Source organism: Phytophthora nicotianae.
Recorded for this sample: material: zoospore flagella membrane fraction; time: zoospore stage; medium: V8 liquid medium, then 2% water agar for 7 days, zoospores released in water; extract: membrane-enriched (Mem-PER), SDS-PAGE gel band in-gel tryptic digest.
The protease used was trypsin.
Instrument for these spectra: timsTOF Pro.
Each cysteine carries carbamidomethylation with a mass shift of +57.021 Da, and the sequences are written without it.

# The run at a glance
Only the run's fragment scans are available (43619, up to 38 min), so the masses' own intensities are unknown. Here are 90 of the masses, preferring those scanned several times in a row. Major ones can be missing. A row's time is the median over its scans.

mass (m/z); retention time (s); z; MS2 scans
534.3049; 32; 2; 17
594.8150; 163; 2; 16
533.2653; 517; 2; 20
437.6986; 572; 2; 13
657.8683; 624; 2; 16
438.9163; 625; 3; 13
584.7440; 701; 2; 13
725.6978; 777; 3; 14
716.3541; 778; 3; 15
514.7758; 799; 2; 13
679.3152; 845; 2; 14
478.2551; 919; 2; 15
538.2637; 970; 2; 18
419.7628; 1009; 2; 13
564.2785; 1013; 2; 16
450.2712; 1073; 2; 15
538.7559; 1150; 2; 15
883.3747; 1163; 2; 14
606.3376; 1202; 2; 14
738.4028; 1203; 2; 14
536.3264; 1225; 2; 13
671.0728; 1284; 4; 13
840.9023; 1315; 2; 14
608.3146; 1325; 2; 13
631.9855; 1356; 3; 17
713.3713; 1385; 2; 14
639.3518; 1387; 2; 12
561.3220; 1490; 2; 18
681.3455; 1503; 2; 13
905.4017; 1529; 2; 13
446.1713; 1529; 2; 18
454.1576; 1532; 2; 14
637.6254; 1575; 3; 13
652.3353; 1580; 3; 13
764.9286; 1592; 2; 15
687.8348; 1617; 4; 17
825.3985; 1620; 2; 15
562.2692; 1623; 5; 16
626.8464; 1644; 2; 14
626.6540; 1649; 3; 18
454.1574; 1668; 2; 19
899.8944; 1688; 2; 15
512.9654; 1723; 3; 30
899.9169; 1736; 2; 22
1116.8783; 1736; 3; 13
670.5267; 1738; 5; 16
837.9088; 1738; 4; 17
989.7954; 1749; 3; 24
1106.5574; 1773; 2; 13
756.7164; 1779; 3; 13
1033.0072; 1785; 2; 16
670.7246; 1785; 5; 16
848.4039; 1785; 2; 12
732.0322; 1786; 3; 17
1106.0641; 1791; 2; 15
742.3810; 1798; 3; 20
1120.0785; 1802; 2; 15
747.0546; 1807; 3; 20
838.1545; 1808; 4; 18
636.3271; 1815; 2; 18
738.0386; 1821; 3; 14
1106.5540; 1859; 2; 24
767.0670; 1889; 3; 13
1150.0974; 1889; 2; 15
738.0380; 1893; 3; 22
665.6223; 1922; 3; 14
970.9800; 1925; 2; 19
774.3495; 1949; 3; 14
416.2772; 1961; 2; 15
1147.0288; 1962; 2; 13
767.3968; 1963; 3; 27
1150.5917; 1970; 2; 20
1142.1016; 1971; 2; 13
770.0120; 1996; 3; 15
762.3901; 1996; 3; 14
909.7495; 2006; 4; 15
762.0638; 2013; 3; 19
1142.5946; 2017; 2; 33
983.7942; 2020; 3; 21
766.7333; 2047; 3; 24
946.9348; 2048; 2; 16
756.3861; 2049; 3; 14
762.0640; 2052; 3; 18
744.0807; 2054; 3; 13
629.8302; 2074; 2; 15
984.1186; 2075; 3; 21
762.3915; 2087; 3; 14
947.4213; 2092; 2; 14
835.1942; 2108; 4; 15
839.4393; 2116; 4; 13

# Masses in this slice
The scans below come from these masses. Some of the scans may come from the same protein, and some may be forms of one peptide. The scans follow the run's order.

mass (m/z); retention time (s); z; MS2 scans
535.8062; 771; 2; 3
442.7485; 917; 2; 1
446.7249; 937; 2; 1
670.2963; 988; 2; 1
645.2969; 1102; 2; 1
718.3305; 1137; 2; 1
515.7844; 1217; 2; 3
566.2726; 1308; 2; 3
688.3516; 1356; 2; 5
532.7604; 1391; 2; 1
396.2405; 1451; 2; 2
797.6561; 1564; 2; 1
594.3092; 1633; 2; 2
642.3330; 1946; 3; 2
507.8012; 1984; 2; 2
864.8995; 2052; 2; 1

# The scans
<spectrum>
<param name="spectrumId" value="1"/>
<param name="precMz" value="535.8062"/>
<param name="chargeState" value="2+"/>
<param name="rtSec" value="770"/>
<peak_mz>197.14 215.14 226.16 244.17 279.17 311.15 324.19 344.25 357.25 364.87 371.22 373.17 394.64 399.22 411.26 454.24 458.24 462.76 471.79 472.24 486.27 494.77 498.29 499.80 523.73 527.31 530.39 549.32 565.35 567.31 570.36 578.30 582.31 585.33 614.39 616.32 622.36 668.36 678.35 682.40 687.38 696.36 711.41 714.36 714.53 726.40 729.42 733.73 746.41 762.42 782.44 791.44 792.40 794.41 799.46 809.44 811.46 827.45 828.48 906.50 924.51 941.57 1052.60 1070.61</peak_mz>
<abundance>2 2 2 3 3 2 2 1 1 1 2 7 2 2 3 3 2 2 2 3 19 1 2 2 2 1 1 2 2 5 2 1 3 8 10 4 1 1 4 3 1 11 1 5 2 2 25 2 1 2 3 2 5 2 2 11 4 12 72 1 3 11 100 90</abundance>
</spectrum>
Best candidate: ELVDKELPK
Estimated confidence: confident, 99%
Assignments:
ion	m/z
y2+	244.17
y3+	357.25
y5+	614.39
y6+	729.42
y7+	828.48
y8+	941.57
b5+	585.33
b6+	714.36
b7+	827.45
b8+	924.51
b8++	462.76
y6-H2O+	711.41
y7-NH3+	811.46
b3-H2O+	324.19
b5-H2O+	567.31
b6-H2O+	696.36
b7-H2O+	809.44
b8-H2O+	906.50
b8-NH3++	454.24
a2+	215.14
a7+	799.46
p+	1070.61
int(DKE)	373.17

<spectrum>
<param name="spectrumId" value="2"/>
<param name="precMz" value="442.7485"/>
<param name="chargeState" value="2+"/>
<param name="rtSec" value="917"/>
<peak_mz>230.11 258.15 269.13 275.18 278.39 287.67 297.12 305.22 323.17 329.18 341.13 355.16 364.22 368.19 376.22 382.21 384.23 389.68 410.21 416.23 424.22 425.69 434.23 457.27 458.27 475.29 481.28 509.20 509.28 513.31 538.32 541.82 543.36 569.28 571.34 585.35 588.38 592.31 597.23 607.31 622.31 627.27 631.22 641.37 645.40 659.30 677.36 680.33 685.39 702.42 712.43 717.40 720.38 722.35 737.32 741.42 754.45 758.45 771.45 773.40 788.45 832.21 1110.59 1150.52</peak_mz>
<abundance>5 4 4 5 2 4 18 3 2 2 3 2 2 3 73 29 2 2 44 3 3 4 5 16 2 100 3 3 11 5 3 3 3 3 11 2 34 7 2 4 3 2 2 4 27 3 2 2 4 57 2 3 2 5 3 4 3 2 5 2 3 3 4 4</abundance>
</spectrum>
Best candidate: [Gln->pyro-Glu]-QAGGLVTQK
Estimated confidence: confident, 99%
Assignments:
ion	m/z
y3+	376.22
y4+	475.29
y5+	588.38
y6+	645.40
y7+	702.42
b4+	297.12
b5+	410.21
b6+	509.28
y2-NH3+	258.15
y4-H2O+	457.27
y4-NH3+	458.27
y5-NH3+	571.34
y7-NH3+	685.39
b7-H2O+	592.31
b8-H2O+	720.38
a4+	269.13
a6+	481.28
p-NH3++	434.23
int(TQ)	230.11

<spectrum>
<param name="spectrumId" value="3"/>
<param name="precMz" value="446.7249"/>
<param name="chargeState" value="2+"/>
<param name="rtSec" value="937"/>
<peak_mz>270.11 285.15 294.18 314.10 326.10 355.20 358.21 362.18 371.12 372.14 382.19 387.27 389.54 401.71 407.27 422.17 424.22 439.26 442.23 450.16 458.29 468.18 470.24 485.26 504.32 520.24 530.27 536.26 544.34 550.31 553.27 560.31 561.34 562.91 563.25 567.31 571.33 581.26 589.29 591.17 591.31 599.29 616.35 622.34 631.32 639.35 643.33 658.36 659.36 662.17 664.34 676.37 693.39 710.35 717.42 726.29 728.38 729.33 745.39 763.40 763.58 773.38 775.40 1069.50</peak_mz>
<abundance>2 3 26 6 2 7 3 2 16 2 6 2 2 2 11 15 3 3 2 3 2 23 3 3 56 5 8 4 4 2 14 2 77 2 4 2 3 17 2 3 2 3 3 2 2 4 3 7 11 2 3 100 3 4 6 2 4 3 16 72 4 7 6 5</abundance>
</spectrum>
Best candidate: ESDGPLFK
Estimated confidence: confident, 99%
Assignments:
ion	m/z
y2+	294.18
y3+	407.27
y4+	504.32
y5+	561.34
y6+	676.37
y7+	763.40
y6-H2O+	658.36
y7-H2O+	745.39
b3-H2O+	314.10
b4-H2O+	371.12
b5-H2O+	468.18
b6-H2O+	581.26
int(DGP)	270.11
int(PLF)	358.21

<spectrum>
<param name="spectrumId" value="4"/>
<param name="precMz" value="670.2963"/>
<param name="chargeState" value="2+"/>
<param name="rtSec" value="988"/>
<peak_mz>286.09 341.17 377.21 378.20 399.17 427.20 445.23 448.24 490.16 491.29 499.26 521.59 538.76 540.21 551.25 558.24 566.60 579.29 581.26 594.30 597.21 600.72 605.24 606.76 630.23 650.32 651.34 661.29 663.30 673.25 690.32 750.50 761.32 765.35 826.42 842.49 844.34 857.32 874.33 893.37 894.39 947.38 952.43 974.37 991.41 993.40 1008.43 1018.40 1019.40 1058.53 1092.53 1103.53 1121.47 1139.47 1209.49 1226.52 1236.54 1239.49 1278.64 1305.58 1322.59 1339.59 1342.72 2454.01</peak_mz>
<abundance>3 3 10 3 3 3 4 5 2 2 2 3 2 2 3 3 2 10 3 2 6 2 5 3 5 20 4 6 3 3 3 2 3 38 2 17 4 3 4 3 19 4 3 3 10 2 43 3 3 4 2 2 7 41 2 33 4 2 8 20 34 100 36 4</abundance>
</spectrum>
Best candidate: LSMNEDAMATEK
Estimated confidence: confident, 99%
Assignments:
ion	m/z
y3+	377.21
y4+	448.24
y5+	579.29
y6+	650.32
y7+	765.35
y8+	894.39
y9+	1008.43
y10+	1139.47
y11+	1226.52
b7+	761.32
y9-NH3+	991.41
y10-H2O+	1121.47
y11-NH3+	1209.49
y11-NH3++	605.24
b6-NH3+	673.25
p-H2O++	661.29
p+	1339.59
int(MNED)	490.16

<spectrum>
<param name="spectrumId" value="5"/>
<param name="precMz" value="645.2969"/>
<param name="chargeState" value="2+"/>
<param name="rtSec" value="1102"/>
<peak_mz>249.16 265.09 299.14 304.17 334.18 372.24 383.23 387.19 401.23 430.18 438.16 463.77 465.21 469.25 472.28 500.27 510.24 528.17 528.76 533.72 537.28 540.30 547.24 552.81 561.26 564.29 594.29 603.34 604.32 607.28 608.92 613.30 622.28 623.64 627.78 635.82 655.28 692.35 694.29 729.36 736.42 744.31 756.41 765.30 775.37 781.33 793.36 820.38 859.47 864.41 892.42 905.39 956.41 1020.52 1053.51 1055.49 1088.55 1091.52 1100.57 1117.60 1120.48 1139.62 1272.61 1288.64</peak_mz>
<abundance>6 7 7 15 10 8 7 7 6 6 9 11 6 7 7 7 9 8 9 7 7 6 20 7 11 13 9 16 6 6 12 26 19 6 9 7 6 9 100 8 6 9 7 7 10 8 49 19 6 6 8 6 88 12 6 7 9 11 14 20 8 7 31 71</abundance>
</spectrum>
Best candidate: GLYYVM[Oxidation]GADER
Estimated confidence: confident, 99%
Assignments:
ion	m/z
y2+	304.17
y5+	547.24
y6+	694.29
y7+	793.36
y8+	956.41
b3+	334.18
y7-CH4SO+	729.36
y8-CH4SO+	892.42
y9-CH4SO+	1055.49
p-CH4SO++	613.30

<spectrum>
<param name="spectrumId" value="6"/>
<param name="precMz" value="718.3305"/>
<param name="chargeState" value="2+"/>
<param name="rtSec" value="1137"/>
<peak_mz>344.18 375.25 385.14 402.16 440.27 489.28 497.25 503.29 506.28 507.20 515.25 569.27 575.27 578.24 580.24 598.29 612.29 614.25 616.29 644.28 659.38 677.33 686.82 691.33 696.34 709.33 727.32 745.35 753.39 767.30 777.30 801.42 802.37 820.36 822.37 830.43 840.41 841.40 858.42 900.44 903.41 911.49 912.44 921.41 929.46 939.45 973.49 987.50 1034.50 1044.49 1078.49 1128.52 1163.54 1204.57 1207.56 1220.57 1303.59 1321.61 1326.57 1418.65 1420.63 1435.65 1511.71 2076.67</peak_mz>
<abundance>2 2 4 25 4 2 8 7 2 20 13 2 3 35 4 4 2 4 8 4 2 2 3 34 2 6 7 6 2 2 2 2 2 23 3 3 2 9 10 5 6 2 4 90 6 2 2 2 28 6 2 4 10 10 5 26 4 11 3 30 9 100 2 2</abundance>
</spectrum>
Best candidate: NTGEITELAGCDR
Estimated confidence: confident, 99%
Assignments:
ion	m/z
y4+	507.20
y5+	578.24
y6+	691.33
y7+	820.36
y8+	921.41
y9+	1034.50
y10+	1163.54
y11+	1220.57
y12+	1321.61
b4+	402.16
b5+	515.25
b6+	616.29
b7+	745.35
b8+	858.42
b9+	929.46
y7-H2O+	802.37
y8-H2O+	903.41
y12-H2O+	1303.59
b4-NH3+	385.14
b5-H2O+	497.25
b6-H2O+	598.29
b7-H2O+	727.32
b8-H2O+	840.41
b8-NH3+	841.40
b9-NH3+	912.44
b11-H2O+	1128.52
a8+	830.43
p-H2O++	709.33
p+	1435.65
int(EIT)	344.18

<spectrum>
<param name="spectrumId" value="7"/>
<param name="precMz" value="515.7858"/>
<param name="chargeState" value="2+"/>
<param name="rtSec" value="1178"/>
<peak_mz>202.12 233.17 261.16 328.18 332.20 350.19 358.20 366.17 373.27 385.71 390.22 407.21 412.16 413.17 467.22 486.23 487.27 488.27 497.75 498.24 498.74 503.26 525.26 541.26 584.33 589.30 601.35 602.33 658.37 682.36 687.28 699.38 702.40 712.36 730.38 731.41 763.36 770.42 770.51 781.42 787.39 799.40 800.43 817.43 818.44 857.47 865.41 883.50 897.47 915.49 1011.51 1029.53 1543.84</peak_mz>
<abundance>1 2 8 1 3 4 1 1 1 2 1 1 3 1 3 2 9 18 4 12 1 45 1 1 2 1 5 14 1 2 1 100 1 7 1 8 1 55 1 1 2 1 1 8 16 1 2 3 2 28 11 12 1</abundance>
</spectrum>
Best candidate: IFANRPELA
Estimated confidence: leaning, 75%
Assignments:
ion	m/z
y7+	770.42
y7++	385.71
b2+	261.16
b3+	332.20
b5+	602.33
b6+	699.38
b6++	350.19
b5-H2O+	584.33
b6-NH3+	682.36
a2+	233.17

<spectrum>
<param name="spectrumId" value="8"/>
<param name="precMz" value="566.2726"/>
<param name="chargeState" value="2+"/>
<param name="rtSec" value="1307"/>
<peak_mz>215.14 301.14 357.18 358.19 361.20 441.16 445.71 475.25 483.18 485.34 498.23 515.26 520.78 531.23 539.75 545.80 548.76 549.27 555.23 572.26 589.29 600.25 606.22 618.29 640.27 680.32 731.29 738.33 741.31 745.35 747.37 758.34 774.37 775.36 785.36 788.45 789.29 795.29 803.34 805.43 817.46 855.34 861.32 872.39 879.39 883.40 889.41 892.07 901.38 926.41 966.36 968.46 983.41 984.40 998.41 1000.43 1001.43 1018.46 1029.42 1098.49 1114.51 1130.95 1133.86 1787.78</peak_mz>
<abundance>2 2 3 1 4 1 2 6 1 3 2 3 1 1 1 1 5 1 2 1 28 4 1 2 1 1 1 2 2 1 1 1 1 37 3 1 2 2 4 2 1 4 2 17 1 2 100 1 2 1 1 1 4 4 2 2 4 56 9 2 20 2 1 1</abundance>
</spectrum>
Best candidate: IENWNNWR
Estimated confidence: confident, 99%
Assignments:
ion	m/z
y2+	361.20
y3+	475.25
y4+	589.29
y5+	775.36
y6+	889.41
y7+	1018.46
b3+	357.18
y4-NH3+	572.26
y5-NH3+	758.34
y6-NH3+	872.39
y7-H2O+	1000.43
y7-NH3+	1001.43
b5-NH3+	640.27
a2+	215.14

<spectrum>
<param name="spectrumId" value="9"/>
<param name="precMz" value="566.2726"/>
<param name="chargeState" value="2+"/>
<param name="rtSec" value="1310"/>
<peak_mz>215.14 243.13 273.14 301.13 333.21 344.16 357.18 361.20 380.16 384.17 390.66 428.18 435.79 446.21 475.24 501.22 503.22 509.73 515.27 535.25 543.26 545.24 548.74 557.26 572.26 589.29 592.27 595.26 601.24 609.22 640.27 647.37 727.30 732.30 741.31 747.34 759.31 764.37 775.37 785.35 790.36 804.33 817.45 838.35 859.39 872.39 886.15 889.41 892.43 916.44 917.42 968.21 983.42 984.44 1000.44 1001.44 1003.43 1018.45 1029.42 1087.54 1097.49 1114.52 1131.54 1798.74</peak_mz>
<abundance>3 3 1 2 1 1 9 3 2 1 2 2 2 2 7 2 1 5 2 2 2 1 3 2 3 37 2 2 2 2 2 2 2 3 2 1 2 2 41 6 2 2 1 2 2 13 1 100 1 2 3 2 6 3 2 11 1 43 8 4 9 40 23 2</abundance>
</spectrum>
Same precursor as scan 8 and at about the same time. Shared peaks include that scan's b3+, y2+, y3+, y4+, y5+, y6+ and y7+.
Best candidate: IENWNNWR
Estimated confidence: confident, 99%
Assignments:
ion	m/z
y2+	361.20
y3+	475.24
y4+	589.29
y5+	775.37
y6+	889.41
y7+	1018.45
y7++	509.73
b2+	243.13
b3+	357.18
b4+	543.26
y4-NH3+	572.26
y6-NH3+	872.39
y7-H2O+	1000.44
y7-NH3+	1001.44
y7-NH3++	501.22
b5-NH3+	640.27
a2+	215.14
a4+	515.27
p-H2O++	557.26
p+	1131.54

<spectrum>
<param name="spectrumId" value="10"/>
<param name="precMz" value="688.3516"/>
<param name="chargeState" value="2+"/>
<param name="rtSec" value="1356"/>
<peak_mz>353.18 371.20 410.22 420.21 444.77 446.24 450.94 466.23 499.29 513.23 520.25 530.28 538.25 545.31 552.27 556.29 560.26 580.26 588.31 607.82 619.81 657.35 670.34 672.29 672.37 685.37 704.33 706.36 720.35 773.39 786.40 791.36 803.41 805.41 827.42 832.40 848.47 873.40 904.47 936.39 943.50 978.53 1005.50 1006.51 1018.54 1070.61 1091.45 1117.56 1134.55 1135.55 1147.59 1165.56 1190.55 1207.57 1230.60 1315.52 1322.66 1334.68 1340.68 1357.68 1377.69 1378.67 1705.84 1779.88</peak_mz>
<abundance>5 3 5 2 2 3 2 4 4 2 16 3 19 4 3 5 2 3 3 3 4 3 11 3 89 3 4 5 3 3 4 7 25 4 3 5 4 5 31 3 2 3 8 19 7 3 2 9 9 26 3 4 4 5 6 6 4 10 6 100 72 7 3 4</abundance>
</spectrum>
Best candidate: QLETTMPASLER
Estimated confidence: fairly confident, 90%
Assignments:
ion	m/z
y6+	672.37
y7+	803.41
y8+	904.47
y9+	1005.50
y10+	1134.55
b3+	371.20
b6+	704.33
y11-NH3+	1230.60
b3-H2O+	353.18

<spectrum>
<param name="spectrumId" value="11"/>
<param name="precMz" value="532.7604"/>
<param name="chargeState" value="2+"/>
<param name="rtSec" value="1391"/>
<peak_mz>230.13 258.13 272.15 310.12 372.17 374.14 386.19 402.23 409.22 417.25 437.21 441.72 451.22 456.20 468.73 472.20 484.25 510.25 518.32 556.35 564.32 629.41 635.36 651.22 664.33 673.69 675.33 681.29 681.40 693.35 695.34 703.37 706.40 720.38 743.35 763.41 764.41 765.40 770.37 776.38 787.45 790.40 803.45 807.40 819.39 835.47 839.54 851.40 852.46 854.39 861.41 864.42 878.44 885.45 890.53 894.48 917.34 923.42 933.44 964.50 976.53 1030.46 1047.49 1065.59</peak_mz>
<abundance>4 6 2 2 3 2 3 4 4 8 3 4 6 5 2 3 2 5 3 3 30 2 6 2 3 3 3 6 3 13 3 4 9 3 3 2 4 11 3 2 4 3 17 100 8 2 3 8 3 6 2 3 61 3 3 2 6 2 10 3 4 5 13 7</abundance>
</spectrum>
Best candidate: WANEFIER
Estimated confidence: fairly confident, 90%
Assignments:
ion	m/z
y3+	417.25
y4+	564.32
y5+	693.35
y6+	807.40
y7+	878.44
b2+	258.13
b3+	372.17
y7-NH3+	861.41
b6-H2O+	743.35
a2+	230.13

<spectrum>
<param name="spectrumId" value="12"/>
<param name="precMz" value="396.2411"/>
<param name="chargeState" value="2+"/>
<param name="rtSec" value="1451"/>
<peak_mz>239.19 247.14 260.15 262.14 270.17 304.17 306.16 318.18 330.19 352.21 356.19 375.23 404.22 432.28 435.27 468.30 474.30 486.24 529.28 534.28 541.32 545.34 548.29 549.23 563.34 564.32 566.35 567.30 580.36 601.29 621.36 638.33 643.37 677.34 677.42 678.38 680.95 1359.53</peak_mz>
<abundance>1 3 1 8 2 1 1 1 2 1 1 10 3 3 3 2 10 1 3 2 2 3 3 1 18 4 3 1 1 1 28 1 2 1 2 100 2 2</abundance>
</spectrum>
Best candidate: LGFVIDK
Estimated confidence: confident, 99%
Assignments:
ion	m/z
y2+	262.14
y3+	375.23
y4+	474.30
y5+	621.36
y6+	678.38
b3+	318.18
int(FV)	247.14
int(GFV)	304.17

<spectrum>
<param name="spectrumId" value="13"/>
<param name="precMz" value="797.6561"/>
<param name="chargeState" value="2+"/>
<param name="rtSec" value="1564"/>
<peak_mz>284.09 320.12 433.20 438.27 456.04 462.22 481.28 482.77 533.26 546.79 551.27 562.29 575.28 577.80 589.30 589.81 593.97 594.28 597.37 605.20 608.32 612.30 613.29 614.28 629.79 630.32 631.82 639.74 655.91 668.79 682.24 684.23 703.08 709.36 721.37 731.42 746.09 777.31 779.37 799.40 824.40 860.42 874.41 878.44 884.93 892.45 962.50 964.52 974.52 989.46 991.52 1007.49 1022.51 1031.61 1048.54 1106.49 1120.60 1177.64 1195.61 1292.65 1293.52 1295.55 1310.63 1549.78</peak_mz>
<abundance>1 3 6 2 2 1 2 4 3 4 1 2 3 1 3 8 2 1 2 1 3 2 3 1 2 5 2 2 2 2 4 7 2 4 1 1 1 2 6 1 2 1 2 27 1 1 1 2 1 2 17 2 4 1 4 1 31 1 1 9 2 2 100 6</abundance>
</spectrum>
Best candidate: not identified

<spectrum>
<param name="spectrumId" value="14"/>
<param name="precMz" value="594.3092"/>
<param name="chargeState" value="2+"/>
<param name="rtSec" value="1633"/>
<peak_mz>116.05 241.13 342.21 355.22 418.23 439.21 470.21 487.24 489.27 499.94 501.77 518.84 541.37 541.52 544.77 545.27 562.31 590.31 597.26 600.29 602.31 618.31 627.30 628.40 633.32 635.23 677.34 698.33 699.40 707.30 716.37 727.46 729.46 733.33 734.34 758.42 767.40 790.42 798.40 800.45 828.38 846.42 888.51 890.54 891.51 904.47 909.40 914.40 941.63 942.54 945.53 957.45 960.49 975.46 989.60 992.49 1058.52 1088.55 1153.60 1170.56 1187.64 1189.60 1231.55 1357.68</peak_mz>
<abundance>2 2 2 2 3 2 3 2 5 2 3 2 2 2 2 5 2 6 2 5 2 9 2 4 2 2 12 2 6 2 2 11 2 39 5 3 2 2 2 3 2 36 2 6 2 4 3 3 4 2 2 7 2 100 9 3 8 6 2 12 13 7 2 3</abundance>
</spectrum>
Best candidate: VIELDEQWR
Estimated confidence: confident, 98%
Assignments:
ion	m/z
y4+	618.31
y5+	733.33
y6+	846.42
y7+	975.46
y8+	1088.55
y8++	544.77
y4-H2O+	600.29
y7-H2O+	957.45

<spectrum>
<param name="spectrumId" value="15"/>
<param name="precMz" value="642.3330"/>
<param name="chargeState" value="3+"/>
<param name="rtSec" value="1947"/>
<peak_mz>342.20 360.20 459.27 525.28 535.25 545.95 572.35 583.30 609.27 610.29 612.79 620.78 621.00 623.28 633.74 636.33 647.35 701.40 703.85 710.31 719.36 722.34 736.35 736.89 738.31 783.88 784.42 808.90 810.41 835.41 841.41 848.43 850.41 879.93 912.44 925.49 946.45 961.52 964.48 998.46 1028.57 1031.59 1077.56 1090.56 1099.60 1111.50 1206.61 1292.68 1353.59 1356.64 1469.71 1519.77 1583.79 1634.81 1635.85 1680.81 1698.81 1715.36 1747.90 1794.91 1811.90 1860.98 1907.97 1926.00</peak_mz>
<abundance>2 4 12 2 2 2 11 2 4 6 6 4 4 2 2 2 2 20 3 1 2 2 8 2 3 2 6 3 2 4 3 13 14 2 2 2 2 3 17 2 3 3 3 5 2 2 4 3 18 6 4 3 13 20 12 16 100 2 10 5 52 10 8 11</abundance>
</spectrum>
Best candidate: LLDLNHEELM[Oxidation]ELVNAR
Estimated confidence: confident, 99%
Assignments:
ion	m/z
y3+	360.20
y4+	459.27
y5+	572.35
y6+	701.40
y7+	848.43
y8+	961.52
y9+	1090.56
y11+	1356.64
y13+	1583.79
y14+	1698.81
y15+	1811.90
b3+	342.20
b8+	964.48
b9+	1077.56
b10++	612.79
y13-NH3++	783.88
y14-CH4SO+	1634.81
y14-H2O+	1680.81
y14-NH3++	841.41
y15-CH4SO+	1747.90
b8-H2O+	946.45
p-CH4SO+++	621.00
p-H2O+++	636.33

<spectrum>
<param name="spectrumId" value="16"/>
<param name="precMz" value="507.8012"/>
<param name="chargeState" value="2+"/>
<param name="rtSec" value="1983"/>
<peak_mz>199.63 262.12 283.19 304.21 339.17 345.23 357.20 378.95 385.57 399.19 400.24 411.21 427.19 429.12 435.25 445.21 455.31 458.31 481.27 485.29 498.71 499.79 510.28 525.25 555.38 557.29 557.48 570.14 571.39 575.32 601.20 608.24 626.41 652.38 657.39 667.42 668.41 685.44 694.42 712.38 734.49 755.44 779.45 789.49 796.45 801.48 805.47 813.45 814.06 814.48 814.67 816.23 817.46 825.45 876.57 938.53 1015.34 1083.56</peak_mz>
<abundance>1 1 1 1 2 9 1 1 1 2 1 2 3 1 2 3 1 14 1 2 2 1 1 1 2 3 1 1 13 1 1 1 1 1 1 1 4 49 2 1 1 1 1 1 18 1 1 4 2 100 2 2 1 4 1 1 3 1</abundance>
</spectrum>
Best candidate: SIENLLGLR
Estimated confidence: confident, 99%
Assignments:
ion	m/z
y3+	345.23
y4+	458.31
y5+	571.39
y6+	685.44
y7+	814.48
b5+	557.29
y6-NH3+	668.41
y7-H2O+	796.45
b4-NH3+	427.19

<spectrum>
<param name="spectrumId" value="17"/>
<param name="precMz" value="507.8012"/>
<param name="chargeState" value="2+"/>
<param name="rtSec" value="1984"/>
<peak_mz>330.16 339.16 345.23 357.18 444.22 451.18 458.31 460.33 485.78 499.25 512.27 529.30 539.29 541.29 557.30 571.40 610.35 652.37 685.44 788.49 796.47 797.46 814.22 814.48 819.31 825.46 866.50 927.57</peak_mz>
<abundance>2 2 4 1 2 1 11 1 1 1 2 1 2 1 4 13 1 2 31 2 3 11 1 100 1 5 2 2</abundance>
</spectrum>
The same precursor as scan 16 and at about the same time. The peaks in common include scan 16's b5+, y3+, y4+, y5+, y6+ and y7+.
Best candidate: SIENLLGLR
Estimated confidence: confident, 99%
Assignments:
ion	m/z
y3+	345.23
y4+	458.31
y5+	571.40
y6+	685.44
y7+	814.48
y8+	927.57
b3+	330.16
b4+	444.22
b5+	557.30
y7-H2O+	796.47
y7-NH3+	797.46
b5-H2O+	539.29
b6-H2O+	652.37
a5+	529.30

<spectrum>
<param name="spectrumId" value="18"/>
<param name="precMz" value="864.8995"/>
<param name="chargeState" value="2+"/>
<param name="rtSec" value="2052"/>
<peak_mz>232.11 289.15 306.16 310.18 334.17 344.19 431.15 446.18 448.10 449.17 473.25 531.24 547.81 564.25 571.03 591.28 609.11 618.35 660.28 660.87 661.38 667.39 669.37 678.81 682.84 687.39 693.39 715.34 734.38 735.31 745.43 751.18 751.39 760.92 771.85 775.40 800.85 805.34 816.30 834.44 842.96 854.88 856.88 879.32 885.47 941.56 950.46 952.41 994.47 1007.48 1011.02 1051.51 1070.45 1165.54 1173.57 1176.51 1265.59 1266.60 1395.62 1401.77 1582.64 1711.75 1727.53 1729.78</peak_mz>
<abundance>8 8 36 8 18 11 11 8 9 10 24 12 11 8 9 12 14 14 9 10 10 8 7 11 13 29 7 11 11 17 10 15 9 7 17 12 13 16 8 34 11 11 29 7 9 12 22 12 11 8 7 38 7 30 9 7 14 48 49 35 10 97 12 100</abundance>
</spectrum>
Best candidate: WFETNGCFLTYYK
Estimated confidence: confident, 99%
Assignments:
ion	m/z
y2+	310.18
y6+	834.44
y7+	994.47
y8+	1051.51
y9+	1165.54
y10+	1266.60
y11+	1395.62
y12++	771.85
b4+	564.25
b6+	735.31
b12+	1582.64
y5-H2O+	669.37
b5-H2O+	660.28
a2+	306.16

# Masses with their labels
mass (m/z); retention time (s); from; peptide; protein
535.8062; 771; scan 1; ELVDKELPK; serine--tRNA ligase (A0A0W8E147)
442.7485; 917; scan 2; [Gln->pyro-Glu]-QAGGLVTQK; PH domain-containing protein (W2KUH3)
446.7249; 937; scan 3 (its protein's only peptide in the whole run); ESDGPLFK; Uncharacterized protein (W2J7H9) (rests on one peptide)
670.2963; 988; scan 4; LSMNEDAMATEK; Transaldolase (W2LGM5)
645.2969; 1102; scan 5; GLYYVM[Oxidation]GADER; NADH dehydrogenase [ubiquinone] 1 beta subcomplex subunit 4 (W2FM91)
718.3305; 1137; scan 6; NTGEITELAGCDR; Transaldolase (W2LGM5)
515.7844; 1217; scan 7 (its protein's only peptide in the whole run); IFANRPELA (uncertain); 1,3-beta-glucan synthase (W2ICI0), if the peptide is right (rests on one peptide)
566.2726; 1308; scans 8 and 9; IENWNNWR; NADH dehydrogenase [ubiquinone] 1 beta subcomplex subunit 4 (W2FM91)
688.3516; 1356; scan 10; QLETTMPASLER; STE/STE20/MST protein kinase (W2MH80)
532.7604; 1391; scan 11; WANEFIER; STE/STE20/MST protein kinase (W2MH80)
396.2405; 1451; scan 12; LGFVIDK; Transaldolase (W2LGM5)
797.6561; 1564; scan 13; unknown; -
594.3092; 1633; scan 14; VIELDEQWR; serine--tRNA ligase (A0A0W8E147)
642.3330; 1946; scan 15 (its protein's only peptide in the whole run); LLDLNHEELM[Oxidation]ELVNAR; 40S ribosomal protein S15 (W2MI60) (rests on one peptide)
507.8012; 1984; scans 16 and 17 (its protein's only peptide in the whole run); SIENLLGLR; Uncharacterized protein (W2M6W3) (rests on one peptide)
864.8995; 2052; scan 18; WFETNGCFLTYYK; PH domain-containing protein (W2KUH3)

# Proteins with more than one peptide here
- Scans 1 and 14: 2 peptides of serine--tRNA ligase (AM587_10014653, A0A0W8E147). These scans cover residues 36-44 and 100-108 of its 454 residues.
- Scans 2 and 18: 2 peptides of PH domain-containing protein (AM587_10008268, W2KUH3). These scans cover residues 48-60 and 122-130 of its 198 residues.
- Scans 4, 6 and 12: 3 peptides of Transaldolase (AM587_10015854, W2LGM5). These scans cover residues 82-88, 241-253 and 298-309 of its 334 residues.
- Scans 5, 8 and 9: 2 peptides of NADH dehydrogenase [ubiquinone] 1 beta subcomplex subunit 4 (AM588_10009628, W2FM91). These scans cover residues 35-42 and 68-78 of its 93 residues.
- Scans 10 and 11: 2 peptides of STE/STE20/MST protein kinase (L914_17434, W2MH80). These scans cover residues 965-972 and 978-989 of its 1140 residues.